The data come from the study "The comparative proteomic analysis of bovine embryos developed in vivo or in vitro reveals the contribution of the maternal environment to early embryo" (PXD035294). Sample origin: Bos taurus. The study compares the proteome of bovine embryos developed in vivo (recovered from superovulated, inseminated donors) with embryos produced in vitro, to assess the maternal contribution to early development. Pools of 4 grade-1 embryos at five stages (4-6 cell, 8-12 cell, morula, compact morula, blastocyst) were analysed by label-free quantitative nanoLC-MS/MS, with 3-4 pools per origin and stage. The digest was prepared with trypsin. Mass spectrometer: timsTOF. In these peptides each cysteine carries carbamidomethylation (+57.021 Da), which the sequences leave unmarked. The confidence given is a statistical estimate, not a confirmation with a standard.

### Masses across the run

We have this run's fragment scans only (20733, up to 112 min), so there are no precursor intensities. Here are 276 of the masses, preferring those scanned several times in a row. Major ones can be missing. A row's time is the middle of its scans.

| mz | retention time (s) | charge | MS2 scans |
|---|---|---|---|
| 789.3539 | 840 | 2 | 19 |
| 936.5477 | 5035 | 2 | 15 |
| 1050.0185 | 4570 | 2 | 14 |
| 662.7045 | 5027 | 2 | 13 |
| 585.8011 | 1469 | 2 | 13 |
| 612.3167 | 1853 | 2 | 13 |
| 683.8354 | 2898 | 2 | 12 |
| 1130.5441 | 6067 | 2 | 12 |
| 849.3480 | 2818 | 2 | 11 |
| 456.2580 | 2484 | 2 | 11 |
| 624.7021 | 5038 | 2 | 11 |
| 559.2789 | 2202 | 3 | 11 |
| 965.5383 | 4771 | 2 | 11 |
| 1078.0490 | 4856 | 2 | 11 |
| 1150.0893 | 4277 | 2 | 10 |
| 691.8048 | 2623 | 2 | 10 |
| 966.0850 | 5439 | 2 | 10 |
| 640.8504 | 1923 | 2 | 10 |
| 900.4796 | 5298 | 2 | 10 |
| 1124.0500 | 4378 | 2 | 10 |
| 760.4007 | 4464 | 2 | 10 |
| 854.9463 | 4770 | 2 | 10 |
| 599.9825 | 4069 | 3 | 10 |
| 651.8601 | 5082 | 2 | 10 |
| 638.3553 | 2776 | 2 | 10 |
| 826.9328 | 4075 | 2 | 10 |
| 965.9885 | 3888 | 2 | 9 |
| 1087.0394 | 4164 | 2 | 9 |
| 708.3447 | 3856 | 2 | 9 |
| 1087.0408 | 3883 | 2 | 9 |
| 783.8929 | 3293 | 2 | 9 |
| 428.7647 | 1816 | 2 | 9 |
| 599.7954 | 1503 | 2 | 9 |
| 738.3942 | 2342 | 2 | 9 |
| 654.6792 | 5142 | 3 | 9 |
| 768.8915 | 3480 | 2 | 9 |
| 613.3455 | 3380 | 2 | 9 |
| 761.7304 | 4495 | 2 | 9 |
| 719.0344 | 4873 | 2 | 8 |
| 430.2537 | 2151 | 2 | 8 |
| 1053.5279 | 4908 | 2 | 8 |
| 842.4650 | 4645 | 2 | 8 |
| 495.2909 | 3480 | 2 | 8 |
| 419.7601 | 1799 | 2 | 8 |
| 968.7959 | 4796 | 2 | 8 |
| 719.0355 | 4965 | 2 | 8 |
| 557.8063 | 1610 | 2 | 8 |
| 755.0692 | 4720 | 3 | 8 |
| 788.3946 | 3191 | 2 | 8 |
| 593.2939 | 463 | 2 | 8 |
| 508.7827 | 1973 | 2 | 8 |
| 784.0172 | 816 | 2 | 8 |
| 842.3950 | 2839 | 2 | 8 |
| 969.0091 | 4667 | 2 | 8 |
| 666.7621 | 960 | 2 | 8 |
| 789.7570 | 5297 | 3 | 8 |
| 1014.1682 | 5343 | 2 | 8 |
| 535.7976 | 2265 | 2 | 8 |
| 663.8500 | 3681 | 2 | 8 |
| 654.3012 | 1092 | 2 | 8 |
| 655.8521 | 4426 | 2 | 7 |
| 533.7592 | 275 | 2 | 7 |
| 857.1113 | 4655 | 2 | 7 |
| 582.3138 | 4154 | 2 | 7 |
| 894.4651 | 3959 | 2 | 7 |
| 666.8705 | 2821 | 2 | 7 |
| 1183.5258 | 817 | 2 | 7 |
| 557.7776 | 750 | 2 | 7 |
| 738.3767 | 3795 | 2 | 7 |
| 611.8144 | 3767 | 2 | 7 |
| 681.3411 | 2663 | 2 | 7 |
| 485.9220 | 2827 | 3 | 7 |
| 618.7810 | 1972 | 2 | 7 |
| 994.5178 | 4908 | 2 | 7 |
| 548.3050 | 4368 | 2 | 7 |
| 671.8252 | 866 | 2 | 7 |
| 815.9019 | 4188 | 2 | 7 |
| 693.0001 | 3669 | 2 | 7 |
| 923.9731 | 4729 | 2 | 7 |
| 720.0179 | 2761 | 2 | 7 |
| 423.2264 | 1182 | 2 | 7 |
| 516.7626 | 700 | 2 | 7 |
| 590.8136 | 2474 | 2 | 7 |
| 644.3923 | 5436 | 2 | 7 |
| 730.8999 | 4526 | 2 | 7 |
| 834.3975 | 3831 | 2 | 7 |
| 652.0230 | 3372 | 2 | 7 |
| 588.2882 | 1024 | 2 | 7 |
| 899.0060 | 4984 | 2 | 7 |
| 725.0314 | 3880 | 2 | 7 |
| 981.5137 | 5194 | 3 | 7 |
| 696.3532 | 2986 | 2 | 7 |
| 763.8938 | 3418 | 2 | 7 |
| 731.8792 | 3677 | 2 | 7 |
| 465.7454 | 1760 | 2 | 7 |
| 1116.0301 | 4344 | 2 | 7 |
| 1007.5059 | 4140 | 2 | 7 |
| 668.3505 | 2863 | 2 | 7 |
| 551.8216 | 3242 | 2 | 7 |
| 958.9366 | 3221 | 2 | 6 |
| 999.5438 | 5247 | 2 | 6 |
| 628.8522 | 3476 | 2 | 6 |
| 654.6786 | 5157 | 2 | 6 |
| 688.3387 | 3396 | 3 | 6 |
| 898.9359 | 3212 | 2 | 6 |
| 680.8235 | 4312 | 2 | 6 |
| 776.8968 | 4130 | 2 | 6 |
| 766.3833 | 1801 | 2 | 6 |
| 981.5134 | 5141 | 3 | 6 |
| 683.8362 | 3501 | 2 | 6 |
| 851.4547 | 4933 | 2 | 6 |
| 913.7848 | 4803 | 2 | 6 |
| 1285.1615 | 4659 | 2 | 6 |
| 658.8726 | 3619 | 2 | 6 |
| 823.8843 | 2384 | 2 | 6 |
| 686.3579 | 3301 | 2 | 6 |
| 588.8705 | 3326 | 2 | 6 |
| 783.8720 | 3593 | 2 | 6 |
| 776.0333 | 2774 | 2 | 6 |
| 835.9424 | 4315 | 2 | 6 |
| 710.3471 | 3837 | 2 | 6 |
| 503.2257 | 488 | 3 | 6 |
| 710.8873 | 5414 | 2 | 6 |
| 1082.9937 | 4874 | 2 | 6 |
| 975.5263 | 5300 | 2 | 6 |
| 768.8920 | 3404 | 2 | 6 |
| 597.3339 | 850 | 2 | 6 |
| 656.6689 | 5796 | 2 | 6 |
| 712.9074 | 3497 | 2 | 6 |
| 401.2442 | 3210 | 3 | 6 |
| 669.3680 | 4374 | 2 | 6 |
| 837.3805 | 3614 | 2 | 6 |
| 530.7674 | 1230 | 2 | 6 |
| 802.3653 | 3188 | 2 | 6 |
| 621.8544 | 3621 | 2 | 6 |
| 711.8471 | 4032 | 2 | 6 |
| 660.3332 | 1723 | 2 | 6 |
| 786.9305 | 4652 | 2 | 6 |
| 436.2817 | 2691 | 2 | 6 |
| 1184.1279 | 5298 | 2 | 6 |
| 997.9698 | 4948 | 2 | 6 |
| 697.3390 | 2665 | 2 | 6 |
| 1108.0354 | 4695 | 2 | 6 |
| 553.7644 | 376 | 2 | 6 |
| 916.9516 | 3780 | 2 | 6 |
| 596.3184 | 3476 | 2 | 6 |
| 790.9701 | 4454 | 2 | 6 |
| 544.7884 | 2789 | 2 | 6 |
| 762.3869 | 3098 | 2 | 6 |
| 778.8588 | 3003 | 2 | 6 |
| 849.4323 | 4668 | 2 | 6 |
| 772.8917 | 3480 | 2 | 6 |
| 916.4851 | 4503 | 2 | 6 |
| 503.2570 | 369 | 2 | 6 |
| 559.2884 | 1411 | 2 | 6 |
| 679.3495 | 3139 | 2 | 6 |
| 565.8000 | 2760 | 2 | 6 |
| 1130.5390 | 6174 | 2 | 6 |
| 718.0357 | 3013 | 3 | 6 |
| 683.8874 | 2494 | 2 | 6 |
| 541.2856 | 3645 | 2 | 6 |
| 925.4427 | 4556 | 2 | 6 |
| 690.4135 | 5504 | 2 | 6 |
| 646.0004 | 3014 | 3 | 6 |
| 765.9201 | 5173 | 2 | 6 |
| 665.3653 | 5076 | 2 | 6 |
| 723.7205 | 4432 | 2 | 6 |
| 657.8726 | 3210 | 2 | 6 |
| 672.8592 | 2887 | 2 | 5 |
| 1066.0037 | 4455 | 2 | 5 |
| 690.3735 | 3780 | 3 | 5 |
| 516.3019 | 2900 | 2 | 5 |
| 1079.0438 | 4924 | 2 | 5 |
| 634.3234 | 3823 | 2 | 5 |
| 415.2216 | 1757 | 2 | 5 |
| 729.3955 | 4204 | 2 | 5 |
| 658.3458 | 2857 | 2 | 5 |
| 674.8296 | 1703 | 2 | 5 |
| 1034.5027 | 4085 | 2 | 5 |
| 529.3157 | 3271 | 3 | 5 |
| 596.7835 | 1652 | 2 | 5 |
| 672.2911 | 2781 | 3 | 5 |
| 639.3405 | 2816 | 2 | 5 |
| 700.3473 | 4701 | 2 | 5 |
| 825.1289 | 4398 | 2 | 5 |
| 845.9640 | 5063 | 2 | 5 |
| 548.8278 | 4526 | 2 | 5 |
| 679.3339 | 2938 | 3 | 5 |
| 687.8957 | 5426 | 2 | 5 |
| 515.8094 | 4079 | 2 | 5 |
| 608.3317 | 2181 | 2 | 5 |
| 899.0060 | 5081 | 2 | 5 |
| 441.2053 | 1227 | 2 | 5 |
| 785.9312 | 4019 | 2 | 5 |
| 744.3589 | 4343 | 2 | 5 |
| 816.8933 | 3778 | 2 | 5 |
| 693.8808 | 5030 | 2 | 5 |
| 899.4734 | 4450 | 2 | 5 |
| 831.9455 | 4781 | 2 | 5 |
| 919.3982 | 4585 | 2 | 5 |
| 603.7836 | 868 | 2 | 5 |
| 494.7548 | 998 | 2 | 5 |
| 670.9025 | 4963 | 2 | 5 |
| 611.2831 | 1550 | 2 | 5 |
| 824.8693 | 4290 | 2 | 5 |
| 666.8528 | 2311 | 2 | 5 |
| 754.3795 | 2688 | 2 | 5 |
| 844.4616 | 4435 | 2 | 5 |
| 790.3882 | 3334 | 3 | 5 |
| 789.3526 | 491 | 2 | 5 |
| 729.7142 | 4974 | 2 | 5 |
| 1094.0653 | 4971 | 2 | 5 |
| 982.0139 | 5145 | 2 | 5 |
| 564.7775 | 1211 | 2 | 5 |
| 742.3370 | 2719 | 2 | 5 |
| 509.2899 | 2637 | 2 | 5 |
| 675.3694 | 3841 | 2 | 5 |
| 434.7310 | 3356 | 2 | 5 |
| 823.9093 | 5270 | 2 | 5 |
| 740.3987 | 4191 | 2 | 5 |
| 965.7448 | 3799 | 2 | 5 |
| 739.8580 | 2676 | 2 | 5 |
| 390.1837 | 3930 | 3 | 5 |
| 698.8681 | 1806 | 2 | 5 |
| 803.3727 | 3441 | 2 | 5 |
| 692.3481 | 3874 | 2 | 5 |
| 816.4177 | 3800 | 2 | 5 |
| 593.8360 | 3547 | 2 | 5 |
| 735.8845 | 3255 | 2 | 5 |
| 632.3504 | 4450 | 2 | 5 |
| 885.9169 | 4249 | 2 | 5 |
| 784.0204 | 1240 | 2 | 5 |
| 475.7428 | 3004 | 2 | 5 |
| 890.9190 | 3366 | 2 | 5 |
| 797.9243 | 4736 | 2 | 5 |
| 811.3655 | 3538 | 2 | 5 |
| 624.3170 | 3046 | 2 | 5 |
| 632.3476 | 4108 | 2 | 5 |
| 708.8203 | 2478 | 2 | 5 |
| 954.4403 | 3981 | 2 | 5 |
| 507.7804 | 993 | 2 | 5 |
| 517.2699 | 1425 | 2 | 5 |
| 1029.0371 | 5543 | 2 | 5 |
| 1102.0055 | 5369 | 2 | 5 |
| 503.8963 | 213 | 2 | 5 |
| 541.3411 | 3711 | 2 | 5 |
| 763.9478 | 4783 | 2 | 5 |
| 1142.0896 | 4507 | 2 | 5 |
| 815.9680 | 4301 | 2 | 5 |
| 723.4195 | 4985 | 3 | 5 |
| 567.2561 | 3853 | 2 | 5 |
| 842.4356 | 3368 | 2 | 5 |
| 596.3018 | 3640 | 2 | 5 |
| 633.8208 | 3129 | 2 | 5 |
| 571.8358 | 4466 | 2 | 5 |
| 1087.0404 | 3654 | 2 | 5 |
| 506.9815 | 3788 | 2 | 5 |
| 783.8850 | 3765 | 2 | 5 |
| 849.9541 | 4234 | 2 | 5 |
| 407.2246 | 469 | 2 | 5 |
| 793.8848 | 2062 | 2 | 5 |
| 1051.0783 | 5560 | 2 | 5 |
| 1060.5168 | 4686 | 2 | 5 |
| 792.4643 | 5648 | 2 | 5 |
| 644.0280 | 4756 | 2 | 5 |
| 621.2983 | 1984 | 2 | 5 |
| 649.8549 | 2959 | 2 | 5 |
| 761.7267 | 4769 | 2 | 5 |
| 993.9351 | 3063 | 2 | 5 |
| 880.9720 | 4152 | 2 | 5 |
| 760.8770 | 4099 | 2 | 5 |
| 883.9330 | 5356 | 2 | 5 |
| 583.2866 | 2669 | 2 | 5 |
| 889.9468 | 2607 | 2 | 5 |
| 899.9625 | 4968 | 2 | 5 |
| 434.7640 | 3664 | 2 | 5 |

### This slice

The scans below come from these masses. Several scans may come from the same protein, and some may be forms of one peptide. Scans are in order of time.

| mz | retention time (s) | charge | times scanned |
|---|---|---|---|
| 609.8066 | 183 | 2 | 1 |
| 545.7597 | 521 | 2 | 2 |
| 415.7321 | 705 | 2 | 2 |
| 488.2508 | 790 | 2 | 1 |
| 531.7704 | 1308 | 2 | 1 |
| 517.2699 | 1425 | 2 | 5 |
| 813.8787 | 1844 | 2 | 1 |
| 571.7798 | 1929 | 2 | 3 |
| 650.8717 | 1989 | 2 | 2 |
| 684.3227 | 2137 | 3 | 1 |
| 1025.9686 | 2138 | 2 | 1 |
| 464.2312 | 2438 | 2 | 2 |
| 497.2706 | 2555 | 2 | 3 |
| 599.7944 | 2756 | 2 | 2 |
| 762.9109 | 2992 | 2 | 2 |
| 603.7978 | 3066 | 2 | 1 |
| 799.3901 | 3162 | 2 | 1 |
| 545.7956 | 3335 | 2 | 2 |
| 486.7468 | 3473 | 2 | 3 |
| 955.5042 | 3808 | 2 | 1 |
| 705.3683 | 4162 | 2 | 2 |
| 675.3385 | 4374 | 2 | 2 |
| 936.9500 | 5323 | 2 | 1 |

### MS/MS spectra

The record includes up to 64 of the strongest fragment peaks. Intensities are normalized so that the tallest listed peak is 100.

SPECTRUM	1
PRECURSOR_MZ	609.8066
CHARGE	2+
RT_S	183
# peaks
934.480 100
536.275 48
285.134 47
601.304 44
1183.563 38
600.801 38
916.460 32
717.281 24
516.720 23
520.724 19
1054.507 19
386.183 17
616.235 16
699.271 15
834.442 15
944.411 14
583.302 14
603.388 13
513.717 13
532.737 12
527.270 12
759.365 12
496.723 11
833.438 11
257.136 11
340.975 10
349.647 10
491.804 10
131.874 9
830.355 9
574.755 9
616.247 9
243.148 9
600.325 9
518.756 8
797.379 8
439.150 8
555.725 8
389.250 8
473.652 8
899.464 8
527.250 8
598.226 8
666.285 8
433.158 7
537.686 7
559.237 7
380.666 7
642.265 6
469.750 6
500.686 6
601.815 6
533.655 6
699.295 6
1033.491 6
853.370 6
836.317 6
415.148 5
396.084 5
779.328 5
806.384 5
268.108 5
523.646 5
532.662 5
Peptide call: FHTDDTINKK
Reliability: near certain, 99%
Next best: none in contention
Ion assignments:
  257.136 a2
  285.134 b2
  386.183 b3
  389.250 y3
  433.158 internal TDDT
  527.270 y9-H2O 2+
  536.275 y9 2+
  598.226 b5-H2O
  600.801 prec-H2O 2+
  601.304 prec-NH3 2+
  603.388 y5
  616.235 b5
  699.271 b6-H2O
  717.281 b6
  830.355 b7
  833.438 y7
  916.460 y8-H2O
  934.480 y8
  944.411 b8
  1054.507 b9-H2O

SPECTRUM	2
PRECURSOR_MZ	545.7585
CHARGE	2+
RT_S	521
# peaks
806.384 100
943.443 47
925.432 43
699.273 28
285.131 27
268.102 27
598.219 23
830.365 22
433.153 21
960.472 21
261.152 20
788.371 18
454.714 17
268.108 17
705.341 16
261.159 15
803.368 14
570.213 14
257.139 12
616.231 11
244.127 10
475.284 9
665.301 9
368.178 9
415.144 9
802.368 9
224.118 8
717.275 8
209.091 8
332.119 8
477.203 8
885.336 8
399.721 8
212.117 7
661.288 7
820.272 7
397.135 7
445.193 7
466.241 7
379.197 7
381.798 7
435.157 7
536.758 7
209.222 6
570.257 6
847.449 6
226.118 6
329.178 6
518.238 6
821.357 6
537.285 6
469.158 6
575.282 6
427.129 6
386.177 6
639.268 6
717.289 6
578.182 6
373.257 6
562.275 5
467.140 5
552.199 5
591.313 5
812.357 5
Compared with scan 1, this peptide measures about 128.10 Da lighter. Shared peaks include scan 1's b2, b3, b5, b6 and b7. Moved by the same mass: scan 1's y3 to 261.159 (y2 here), y5 to 475.284 (y4 here), y7 to 705.341 (y6 here), y8 to 806.384 (y7 here).
Peptide call: FHTDDTINK
Reliability: near certain, 99%
Next best: none in contention
Ion assignments:
  244.127 y2-NH3
  257.139 a2
  261.159 y2
  285.131 b2
  329.178 internal TIN
  368.178 b3-H2O
  386.177 b3
  433.153 internal TDDT
  445.193 internal DDTI
  475.284 y4
  536.758 prec-H2O 2+
  598.219 b5-H2O
  616.231 b5
  699.273 b6-H2O
  705.341 y6
  717.289 b6
  788.371 y7-H2O
  802.368 a7
  806.384 y7
  812.357 b7-H2O
  830.365 b7
  925.432 y8-H2O
  943.443 y8

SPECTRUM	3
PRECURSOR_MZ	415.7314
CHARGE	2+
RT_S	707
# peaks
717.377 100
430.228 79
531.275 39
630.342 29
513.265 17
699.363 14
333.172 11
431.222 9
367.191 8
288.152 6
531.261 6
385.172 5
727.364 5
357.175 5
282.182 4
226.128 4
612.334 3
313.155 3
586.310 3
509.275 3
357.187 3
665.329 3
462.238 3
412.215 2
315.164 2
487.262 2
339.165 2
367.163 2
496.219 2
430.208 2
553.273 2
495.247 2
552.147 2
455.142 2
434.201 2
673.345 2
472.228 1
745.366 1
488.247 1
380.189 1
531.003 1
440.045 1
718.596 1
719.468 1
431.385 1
Peptide call: ISVTPGEK
Reliability: near certain, 99%
Next best: none in contention
Ion assignments:
  282.182 b3-H2O
  288.152 internal SVT
  315.164 y3-H2O
  333.172 y3
  385.172 internal TPGE
  412.215 y4-H2O
  430.228 y4
  513.265 y5-H2O
  531.275 y5
  612.334 y6-H2O
  630.342 y6
  699.363 y7-H2O
  717.377 y7

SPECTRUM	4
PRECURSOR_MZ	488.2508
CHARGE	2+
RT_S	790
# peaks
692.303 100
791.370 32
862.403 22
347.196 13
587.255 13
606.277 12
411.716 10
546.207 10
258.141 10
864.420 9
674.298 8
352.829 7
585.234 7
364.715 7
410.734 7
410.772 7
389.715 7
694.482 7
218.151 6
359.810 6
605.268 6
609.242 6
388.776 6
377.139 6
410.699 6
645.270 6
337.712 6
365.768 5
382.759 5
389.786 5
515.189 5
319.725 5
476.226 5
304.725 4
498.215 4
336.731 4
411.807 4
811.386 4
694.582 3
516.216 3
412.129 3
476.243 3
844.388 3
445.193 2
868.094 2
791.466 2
Peptide call: LAVSEEEAK
Reliability: near certain, 99%
Next best: none in contention
Ion assignments:
  218.151 y2
  258.141 internal AVS
  347.196 y3
  476.243 y4
  587.255 y5-H2O
  605.268 y5
  674.298 y6-H2O
  692.303 y6
  791.370 y7
  811.386 b8-H2O
  844.388 y8-H2O
  862.403 y8

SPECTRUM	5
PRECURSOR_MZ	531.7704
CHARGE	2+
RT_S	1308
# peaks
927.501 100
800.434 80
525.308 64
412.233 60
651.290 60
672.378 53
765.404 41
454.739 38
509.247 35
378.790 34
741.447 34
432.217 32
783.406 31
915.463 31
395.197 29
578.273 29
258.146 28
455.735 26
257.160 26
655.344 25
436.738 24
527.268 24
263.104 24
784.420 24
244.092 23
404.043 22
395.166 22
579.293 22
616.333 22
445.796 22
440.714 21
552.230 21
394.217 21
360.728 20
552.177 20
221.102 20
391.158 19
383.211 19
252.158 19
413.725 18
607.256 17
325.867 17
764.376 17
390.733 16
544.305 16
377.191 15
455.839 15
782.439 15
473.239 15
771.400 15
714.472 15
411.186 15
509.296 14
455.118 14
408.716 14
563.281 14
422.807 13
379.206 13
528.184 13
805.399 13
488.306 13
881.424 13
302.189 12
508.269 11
Peptide call: FDQFLHQK
Reliability: near certain, 99%
Next best: none in contention
Ion assignments:
  257.160 y2-H2O
  258.146 y2-NH3
  263.104 b2
  379.206 internal LHQ
  391.158 b3
  394.217 y3-H2O
  395.197 y3-NH3
  412.233 y3
  525.308 y4
  655.344 y5-NH3
  672.378 y5
  783.406 y6-NH3
  800.434 y6
  915.463 y7

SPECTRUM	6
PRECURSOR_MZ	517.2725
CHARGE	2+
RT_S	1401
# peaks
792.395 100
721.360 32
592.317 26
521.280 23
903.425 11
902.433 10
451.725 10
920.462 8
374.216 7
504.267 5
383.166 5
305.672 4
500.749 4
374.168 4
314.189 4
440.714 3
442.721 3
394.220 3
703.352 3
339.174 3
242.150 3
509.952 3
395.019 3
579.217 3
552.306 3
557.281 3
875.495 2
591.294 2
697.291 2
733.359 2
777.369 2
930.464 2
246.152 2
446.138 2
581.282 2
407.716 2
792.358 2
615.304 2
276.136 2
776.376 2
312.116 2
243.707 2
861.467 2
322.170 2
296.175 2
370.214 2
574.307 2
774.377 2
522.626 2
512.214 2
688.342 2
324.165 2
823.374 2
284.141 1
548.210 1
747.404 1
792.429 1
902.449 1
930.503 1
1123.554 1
Peptide call: LQAEAFQAR
Reliability: near certain, 99%
Next best: none in contention
Ion assignments:
  242.150 b2
  246.152 y2
  276.136 internal FQ
  374.216 y3
  451.725 y8-H2O 2+
  521.280 y4
  592.317 y5
  703.352 y6-H2O
  721.360 y6
  774.377 y7-H2O
  792.395 y7
  902.449 y8-H2O
  903.425 y8-NH3
  920.462 y8

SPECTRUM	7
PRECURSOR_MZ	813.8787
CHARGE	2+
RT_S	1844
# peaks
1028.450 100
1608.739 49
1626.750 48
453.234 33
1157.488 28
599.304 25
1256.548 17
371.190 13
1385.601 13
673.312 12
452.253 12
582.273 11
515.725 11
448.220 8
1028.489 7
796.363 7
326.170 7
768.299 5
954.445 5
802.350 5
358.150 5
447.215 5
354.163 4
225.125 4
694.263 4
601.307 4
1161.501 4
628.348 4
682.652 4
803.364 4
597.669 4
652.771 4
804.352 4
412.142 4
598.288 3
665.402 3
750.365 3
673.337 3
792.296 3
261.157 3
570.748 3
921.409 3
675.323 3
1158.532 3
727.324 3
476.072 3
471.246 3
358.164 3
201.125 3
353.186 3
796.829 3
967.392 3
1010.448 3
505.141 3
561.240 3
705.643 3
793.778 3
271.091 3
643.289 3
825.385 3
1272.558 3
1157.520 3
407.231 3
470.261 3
Peptide call: QLEVEPEEPEGENK
Reliability: near certain, 99%
Next best: none in contention
Ion assignments:
  225.125 b2-NH3
  261.157 y2
  326.170 internal VEP
  353.186 b3-H2O
  354.163 b3-NH3
  371.190 b3
  447.215 y4
  452.253 b4-H2O
  453.234 b4-NH3
  470.261 b4
  471.246 internal LEVE
  570.748 y10-NH3 2+
  582.273 b5-NH3
  599.304 b5
  673.312 y6
  802.350 y7
  825.385 b7
  954.445 b8
  1010.448 y9-H2O
  1028.450 y9
  1157.488 y10
  1256.548 y11
  1385.601 y12
  1626.750 prec

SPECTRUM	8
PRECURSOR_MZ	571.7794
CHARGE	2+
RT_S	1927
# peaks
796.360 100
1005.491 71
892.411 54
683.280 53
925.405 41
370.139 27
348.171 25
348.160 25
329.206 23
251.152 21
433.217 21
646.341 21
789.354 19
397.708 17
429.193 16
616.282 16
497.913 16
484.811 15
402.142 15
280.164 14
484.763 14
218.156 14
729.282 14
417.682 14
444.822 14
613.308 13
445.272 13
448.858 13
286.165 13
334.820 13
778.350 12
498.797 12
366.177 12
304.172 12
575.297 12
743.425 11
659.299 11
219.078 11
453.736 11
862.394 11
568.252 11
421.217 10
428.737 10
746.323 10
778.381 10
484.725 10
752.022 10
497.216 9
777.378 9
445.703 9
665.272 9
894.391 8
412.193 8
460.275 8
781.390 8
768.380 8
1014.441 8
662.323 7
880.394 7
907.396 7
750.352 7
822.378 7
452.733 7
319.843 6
Peptide call: HLDMADLEAK
Reliability: near certain, 99%
Next best: none in contention
Ion assignments:
  251.152 b2
  366.177 b3
  460.275 y4
  497.216 b4
  568.252 b5
  575.297 y5
  646.341 y6
  665.272 b6-H2O
  683.280 b6
  777.378 y7
  778.350 b7-H2O
  796.360 b7
  892.411 y8
  907.396 b8-H2O
  925.405 b8
  1005.491 y9

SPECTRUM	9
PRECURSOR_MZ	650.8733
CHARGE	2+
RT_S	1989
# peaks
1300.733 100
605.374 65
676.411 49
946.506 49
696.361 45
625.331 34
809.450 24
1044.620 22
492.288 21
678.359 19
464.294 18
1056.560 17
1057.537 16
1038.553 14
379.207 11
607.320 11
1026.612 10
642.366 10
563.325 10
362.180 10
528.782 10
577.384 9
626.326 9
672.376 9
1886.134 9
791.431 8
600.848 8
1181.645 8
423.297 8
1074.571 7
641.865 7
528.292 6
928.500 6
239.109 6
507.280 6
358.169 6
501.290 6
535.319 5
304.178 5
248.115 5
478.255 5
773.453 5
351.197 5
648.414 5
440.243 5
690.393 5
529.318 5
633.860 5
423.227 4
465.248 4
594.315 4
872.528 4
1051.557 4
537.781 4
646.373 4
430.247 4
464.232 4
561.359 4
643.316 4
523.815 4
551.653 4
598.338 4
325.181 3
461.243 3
Peptide call: LLQHLAPVATHT
Reliability: near certain, 99%
Next best: none in contention
Ion assignments:
  239.109 y2-H2O
  358.169 y3
  379.207 internal LQH
  464.294 a4
  492.288 b4
  528.782 y10-H2O 2+
  537.781 y10 2+
  605.374 b5
  607.320 y6-H2O
  625.331 y6
  641.865 prec-H2O 2+
  642.366 prec-NH3 2+
  648.414 a6
  676.411 b6
  678.359 y7-H2O
  696.361 y7
  773.453 b7
  791.431 y8-H2O
  809.450 y8
  872.528 b8
  928.500 y9-H2O
  946.506 y9
  1026.612 b10-H2O
  1044.620 b10
  1056.560 y10-H2O
  1057.537 y10-NH3
  1074.571 y10
  1300.733 prec

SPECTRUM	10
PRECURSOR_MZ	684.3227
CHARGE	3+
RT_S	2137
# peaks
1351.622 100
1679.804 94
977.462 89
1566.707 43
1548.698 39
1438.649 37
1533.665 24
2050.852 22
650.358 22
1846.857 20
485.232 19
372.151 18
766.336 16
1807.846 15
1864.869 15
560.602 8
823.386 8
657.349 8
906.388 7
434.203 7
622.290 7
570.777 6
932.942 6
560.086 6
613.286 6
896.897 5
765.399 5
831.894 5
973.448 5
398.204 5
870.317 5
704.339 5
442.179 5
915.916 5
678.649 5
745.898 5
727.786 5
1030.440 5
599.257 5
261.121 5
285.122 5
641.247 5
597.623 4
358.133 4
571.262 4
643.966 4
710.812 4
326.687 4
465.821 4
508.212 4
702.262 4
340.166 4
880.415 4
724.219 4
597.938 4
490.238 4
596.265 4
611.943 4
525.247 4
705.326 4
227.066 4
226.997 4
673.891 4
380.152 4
Peptide call: DAGQIQSPNYPDDYRPSK
Reliability: near certain, 99%
Next best: none in contention
Ion assignments:
  261.121 internal YP
  372.151 b4
  485.232 b5
  596.265 b6-NH3
  613.286 b6
  650.358 y5
  678.649 prec-NH3 3+
  831.894 y14-NH3 2+
  880.415 y7
  932.942 y16 2+
  977.462 y8
  1351.622 y11
  1438.649 y12
  1548.698 y13-H2O
  1566.707 y13
  1679.804 y14
  1807.846 y15
  1846.857 y16-H2O
  1864.869 y16

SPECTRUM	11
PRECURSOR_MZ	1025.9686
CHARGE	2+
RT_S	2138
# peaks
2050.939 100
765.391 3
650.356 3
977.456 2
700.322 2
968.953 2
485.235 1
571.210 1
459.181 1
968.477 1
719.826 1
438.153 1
Same neutral mass as scan 10, at another charge and at about the same time. Shared peaks include scan 10's b5, y5 and y8.
Peptide call: DAGQIQSPNYPDDYRPSK
Reliability: very likely, 90%
Next best: none in contention
Ion assignments:
  485.235 b5
  650.356 y5
  700.322 b7
  719.826 y12 2+
  765.391 y6
  968.477 y17 2+
  977.456 y8
  2050.939 prec

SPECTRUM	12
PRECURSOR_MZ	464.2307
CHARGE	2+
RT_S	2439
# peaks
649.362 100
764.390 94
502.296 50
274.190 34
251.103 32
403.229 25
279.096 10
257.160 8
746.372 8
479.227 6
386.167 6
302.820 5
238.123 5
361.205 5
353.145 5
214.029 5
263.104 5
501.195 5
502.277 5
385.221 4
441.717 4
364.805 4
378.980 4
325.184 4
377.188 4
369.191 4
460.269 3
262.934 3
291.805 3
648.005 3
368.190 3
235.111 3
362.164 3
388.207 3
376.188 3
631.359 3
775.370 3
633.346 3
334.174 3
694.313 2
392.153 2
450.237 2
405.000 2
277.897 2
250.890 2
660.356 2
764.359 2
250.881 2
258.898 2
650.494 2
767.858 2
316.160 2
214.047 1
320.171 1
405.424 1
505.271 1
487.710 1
Peptide call: YDFVEVR
Reliability: near certain, 99%
Next best: none in contention
Ion assignments:
  251.103 a2
  257.160 y2-NH3
  274.190 y2
  279.096 b2
  325.184 y5 2+
  376.188 internal FVE
  385.221 y3-H2O
  403.229 y3
  502.296 y4
  631.359 y5-H2O
  649.362 y5
  746.372 y6-H2O
  764.390 y6

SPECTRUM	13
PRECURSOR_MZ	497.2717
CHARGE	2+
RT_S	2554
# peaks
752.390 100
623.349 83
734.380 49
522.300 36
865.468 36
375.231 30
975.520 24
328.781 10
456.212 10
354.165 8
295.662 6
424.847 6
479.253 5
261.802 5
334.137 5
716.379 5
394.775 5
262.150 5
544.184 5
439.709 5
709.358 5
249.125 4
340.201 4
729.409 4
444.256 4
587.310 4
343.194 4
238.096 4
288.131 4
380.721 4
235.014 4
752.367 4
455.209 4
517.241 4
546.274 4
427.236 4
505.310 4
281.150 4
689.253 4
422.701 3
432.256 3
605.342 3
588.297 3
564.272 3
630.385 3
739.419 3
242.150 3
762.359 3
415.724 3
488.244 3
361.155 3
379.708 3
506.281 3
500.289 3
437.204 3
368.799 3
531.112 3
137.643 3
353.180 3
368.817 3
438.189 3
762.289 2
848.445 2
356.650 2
Peptide call: QLETFLSR
Reliability: near certain, 99%
Next best: none in contention
Ion assignments:
  242.150 b2
  262.150 y2
  343.194 a3
  353.180 b3-H2O
  354.165 b3-NH3
  375.231 y3
  455.209 b4-NH3
  522.300 y4
  605.342 y5-H2O
  623.349 y5
  734.380 y6-H2O
  752.390 y6
  848.445 y7-NH3
  865.468 y7

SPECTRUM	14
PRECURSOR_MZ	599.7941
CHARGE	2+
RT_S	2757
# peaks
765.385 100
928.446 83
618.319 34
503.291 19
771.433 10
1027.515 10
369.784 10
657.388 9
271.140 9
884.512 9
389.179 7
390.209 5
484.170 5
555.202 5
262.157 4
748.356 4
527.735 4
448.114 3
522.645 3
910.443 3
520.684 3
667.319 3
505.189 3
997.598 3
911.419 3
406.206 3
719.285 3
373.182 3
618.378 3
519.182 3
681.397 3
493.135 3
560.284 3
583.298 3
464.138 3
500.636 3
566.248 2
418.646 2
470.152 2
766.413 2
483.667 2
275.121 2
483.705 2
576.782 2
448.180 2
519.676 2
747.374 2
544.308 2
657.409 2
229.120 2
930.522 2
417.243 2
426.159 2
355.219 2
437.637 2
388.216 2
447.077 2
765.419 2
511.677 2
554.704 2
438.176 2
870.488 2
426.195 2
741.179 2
Peptide call: GNVYFDLQSR
Reliability: near certain, 99%
Next best: none in contention
Ion assignments:
  271.140 b3
  373.182 y3-NH3
  390.209 y3
  503.291 y4
  618.319 y5
  747.374 y6-H2O
  748.356 y6-NH3
  765.385 y6
  910.443 y7-H2O
  911.419 y7-NH3
  928.446 y7
  1027.515 y8
Likely also present: EAIINLATQPK (2+), giving y5 544.308, y6 657.388, y7 771.433, y8 884.512, y9 997.598

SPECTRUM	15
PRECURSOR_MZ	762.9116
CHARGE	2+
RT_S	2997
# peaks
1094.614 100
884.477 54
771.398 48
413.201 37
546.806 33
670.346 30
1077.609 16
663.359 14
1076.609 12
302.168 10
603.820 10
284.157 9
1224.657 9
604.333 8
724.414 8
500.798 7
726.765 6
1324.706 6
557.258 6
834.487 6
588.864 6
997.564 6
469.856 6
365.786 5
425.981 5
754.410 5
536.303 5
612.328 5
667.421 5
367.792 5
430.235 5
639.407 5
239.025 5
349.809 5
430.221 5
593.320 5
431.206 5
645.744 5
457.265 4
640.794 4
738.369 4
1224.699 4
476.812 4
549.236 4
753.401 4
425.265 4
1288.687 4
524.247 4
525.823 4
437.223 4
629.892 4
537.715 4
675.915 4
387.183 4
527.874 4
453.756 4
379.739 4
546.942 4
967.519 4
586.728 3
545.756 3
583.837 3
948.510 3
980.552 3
Peptide call: SITEPIITLEGHSK
Reliability: near certain, 99%
Next best: none in contention
Ion assignments:
  284.157 b3-H2O
  302.168 b3
  413.201 b4-H2O
  431.206 b4
  457.265 internal ITLE
  557.258 y5
  603.820 y11-NH3 2+
  612.328 y11 2+
  670.346 y6
  753.401 y7-H2O
  754.410 prec-NH3 2+
  771.398 y7
  884.477 y8
  980.552 y9-NH3
  997.564 y9
  1076.609 y10-H2O
  1077.609 y10-NH3
  1094.614 y10
  1324.706 y12

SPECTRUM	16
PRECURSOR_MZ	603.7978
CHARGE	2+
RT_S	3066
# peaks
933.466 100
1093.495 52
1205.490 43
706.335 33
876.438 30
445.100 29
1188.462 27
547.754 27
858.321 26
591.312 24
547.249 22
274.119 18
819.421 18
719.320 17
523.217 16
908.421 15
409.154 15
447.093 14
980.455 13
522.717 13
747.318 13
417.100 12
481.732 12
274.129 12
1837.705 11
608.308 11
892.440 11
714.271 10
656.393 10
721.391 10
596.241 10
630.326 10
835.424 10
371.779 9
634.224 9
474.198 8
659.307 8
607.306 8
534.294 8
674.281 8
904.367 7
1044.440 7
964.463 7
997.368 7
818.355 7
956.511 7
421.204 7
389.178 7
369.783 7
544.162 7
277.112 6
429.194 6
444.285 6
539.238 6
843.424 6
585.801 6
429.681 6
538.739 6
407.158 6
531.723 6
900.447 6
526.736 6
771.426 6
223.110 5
Peptide call: ICGGLDMLAEK
Reliability: near certain, 99%
Next best: none in contention
Ion assignments:
  274.119 b2
  538.739 y10-NH3 2+
  539.238 y10-NH3 2+ iso1
  547.249 y10 2+
  547.754 y10 2+ iso1
  591.312 y5
  706.335 y6
  719.320 a7
  747.318 b7
  819.421 y7
  876.438 y8
  933.466 y9
  1093.495 y10

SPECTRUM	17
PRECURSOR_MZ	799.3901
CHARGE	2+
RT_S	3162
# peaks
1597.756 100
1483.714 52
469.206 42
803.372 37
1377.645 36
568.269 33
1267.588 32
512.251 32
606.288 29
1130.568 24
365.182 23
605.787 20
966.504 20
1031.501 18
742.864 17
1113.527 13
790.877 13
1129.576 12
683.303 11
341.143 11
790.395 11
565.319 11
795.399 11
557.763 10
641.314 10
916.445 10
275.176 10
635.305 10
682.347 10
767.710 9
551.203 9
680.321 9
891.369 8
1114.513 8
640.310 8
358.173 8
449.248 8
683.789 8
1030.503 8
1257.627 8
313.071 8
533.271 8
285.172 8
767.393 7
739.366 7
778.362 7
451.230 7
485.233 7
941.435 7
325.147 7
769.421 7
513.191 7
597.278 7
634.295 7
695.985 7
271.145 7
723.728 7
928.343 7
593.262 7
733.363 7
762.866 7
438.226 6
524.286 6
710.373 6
Peptide call: NPEQVNLYQFM[Oxidation]AK
Reliability: near certain, 99%
Next best: none in contention
Ion assignments:
  341.143 b3
  365.182 y3
  469.206 b4
  512.251 y4
  568.269 b5
  640.310 y5
  733.363 y12-H2O 2+
  778.362 b7-NH3
  790.877 prec-NH3 2+
  795.399 b7
  803.372 y6
  916.445 y7
  941.435 b8-NH3
  966.504 y8-CH4SO
  1030.503 y8
  1129.576 y9
  1257.627 y10
  1483.714 y12
  1597.756 prec

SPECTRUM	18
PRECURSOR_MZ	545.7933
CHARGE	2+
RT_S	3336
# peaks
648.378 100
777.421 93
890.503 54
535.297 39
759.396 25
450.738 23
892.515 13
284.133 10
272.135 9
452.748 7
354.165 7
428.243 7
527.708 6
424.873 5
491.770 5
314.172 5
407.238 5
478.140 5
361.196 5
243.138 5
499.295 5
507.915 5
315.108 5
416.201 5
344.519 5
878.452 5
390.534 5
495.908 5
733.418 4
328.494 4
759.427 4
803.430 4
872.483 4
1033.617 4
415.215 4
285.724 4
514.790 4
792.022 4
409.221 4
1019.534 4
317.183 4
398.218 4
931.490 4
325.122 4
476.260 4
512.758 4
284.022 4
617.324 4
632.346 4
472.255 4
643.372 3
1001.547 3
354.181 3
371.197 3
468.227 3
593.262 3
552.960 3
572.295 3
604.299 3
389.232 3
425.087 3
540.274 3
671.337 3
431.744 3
Peptide call: AEIELFVNR
Reliability: near certain, 99%
Next best: none in contention
Ion assignments:
  272.135 y2-NH3
  314.172 b3
  371.197 y3-NH3
  535.297 y4
  648.378 y5
  777.421 y6
  890.503 y7

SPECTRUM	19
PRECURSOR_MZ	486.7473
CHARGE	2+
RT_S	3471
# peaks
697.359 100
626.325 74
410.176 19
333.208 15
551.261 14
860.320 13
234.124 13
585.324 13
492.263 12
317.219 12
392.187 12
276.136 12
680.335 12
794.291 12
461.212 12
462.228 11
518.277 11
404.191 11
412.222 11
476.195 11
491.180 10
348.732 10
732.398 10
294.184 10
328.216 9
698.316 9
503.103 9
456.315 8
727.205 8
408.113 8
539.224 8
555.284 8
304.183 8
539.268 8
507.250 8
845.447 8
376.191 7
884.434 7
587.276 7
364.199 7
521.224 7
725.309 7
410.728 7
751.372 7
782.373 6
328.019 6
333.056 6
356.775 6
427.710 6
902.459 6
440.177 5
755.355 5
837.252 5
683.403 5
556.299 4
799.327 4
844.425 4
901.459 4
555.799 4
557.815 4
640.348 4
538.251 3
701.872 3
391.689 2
Peptide call: AGFAANFFK
Reliability: near certain, 99%
Next best: none in contention
Ion assignments:
  276.136 b3
  294.184 y2
  404.191 internal FAAN
  555.284 y4
  626.325 y5
  680.335 y6-NH3
  697.359 y6
  844.425 y7
  884.434 y8-NH3
  901.459 y8

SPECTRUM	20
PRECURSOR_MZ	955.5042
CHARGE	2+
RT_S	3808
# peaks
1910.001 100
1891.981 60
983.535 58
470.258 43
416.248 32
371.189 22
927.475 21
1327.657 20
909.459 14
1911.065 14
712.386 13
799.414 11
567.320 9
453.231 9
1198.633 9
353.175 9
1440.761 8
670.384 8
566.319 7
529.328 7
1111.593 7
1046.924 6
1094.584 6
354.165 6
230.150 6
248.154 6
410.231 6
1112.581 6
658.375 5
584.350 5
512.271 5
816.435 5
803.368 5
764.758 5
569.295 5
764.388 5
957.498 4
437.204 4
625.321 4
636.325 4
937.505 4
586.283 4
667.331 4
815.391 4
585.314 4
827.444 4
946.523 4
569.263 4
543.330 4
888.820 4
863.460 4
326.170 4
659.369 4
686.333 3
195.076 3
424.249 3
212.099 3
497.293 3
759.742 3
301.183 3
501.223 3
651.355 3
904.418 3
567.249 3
Peptide call: QELVIESQPVEELPATK
Reliability: near certain, 99%
Next best: none in contention
Ion assignments:
  230.150 y2-H2O
  301.183 y3-H2O
  326.170 internal PVE
  353.175 b3-H2O
  354.165 b3-NH3
  371.189 b3
  416.248 y4
  453.231 b4-NH3
  470.258 b4
  529.328 y5
  566.319 b5-NH3
  658.375 y6
  712.386 b6
  799.414 b7
  909.459 b8-H2O
  927.475 b8
  983.535 y9
  1111.593 y10
  1198.633 y11
  1327.657 y12
  1440.761 y13
  1910.001 prec

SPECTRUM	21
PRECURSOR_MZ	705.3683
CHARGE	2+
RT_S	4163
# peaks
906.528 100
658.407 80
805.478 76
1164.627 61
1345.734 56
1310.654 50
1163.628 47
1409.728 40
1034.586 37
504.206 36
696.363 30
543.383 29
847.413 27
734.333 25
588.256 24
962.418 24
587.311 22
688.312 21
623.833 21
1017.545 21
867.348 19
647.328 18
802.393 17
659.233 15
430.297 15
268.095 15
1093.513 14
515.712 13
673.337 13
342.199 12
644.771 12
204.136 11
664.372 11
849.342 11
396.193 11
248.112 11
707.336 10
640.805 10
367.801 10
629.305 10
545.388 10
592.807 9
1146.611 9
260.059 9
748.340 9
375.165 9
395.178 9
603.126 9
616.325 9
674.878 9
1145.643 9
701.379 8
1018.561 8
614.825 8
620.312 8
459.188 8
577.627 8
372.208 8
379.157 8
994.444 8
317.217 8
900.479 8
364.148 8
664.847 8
Peptide call: VM[Oxidation]EQTFDLLIGK
Reliability: near certain, 99%
Next best: none in contention
Ion assignments:
  204.136 y2
  317.217 y3
  342.199 internal DLL
  364.148 internal TFD
  430.297 y4
  504.206 b4
  543.383 y5
  647.328 y11-NH3 2+
  658.407 y6
  696.363 prec-H2O 2+
  805.478 y7
  849.342 b7-H2O
  867.348 b7
  906.528 y8
  962.418 b8-H2O
  1017.545 y9-NH3
  1034.586 y9
  1093.513 b9
  1146.611 y10-NH3
  1163.628 y10
  1164.627 y10 iso1
  1310.654 y11
  1409.728 prec

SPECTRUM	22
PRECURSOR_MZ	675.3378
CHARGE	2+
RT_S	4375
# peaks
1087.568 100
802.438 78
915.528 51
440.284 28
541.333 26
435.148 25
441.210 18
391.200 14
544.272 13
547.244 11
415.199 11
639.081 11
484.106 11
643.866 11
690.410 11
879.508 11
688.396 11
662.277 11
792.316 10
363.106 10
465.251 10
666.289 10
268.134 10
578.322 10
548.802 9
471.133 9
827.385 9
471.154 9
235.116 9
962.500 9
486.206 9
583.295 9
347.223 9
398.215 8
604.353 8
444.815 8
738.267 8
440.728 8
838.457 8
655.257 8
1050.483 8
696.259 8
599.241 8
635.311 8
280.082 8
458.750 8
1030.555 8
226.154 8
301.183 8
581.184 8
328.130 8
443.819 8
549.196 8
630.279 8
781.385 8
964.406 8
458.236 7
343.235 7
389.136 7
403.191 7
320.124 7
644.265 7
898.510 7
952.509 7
Peptide call: DFGDLNFTPVPK
Reliability: near certain, 99%
Next best: none in contention
Ion assignments:
  226.154 y2-H2O
  320.124 b3
  343.235 y3
  435.148 b4
  440.284 y4
  541.333 y5
  644.265 b6-H2O
  662.277 b6
  688.396 y6
  792.316 b7-NH3
  802.438 y7
  898.510 y8-NH3
  915.528 y8
  1030.555 y9
  1087.568 y10

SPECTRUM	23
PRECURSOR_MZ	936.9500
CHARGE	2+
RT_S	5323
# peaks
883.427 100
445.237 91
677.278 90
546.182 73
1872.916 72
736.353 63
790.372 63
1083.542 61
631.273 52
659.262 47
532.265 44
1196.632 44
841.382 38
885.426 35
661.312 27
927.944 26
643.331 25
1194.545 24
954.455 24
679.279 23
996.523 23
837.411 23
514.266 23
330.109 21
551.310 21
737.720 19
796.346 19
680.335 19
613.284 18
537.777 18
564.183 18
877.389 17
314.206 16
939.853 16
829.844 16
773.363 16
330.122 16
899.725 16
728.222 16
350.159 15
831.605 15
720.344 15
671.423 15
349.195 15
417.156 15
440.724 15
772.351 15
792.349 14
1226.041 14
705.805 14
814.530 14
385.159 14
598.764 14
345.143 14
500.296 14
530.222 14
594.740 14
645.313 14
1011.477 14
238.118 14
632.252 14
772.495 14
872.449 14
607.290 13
Peptide call: EAM[Oxidation]TDIISLFGFSPNSK
Reliability: near certain, 99%
Next best: none in contention
Ion assignments:
  314.206 internal IIS
  330.109 b3-H2O
  445.237 y4
  514.266 y5-H2O
  532.265 y5
  546.182 b5-H2O
  613.284 b6-CH4SO
  659.262 b6-H2O
  677.278 b6
  736.353 y7
  772.351 b7-H2O
  790.372 b7
  872.449 y16 2+
  877.389 b8
  883.427 y8
  927.944 prec-H2O 2+
  996.523 y9
  1083.542 y10
  1196.632 y11

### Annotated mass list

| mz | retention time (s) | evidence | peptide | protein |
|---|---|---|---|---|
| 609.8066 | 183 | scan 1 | FHTDDTINKK | TLL2 |
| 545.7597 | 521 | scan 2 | FHTDDTINK | TLL2 |
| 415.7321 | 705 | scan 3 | ISVTPGEK | TLL2 |
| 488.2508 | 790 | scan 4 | LAVSEEEAK | ARG2 |
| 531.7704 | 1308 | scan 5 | FDQFLHQK | REEP5 |
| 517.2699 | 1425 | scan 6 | LQAEAFQAR | APOE |
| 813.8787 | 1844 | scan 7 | QLEVEPEEPEGENK | LONP1 |
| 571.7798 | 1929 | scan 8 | HLDMADLEAK | GCAT |
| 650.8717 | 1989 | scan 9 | LLQHLAPVATHT | INPP1 |
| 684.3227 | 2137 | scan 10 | DAGQIQSPNYPDDYRPSK | TLL2 |
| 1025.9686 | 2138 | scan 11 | DAGQIQSPNYPDDYRPSK | TLL2 |
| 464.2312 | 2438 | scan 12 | YDFVEVR | TLL2 |
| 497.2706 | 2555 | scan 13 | QLETFLSR | INPP1 |
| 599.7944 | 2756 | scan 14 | GNVYFDLQSR | CARS2 |
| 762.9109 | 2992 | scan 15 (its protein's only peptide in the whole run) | SITEPIITLEGHSK | CORO6 (rests on one peptide) |
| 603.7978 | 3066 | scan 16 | ICGGLDMLAEK | ANP32B |
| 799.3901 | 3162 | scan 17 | NPEQVNLYQFM[Oxidation]AK | MARS1 |
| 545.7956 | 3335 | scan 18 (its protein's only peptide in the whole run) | AEIELFVNR | TM9SF2 (rests on one peptide) |
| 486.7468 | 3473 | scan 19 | AGFAANFFK | TLL2 |
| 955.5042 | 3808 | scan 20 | QELVIESQPVEELPATK | UTP6 |
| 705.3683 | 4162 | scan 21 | VM[Oxidation]EQTFDLLIGK | ARG2 |
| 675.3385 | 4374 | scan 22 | DFGDLNFTPVPK | ARG2 |
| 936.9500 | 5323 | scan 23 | EAM[Oxidation]TDIISLFGFSPNSK | CPT1A |

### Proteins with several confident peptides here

- Scans 1, 2, 3, 10, 11, 12 and 19: 6 peptides of Metalloendopeptidase (TLL2, F1MF35). These scans cover residues 386-393, 476-493, 572-580, 680-686 and 992-1001 of its 1020 residues.
- Scans 4, 21 and 22: 3 peptides of Arginase-2, mitochondrial (ARG2, Q58DL1). These scans cover residues 67-78, 230-241 and 301-309 of its 354 residues.
- Scans 9 and 13: 2 peptides of Inositol polyphosphate 1-phosphatase (INPP1, P21327). These scans cover residues 381-400 of its 400 residues.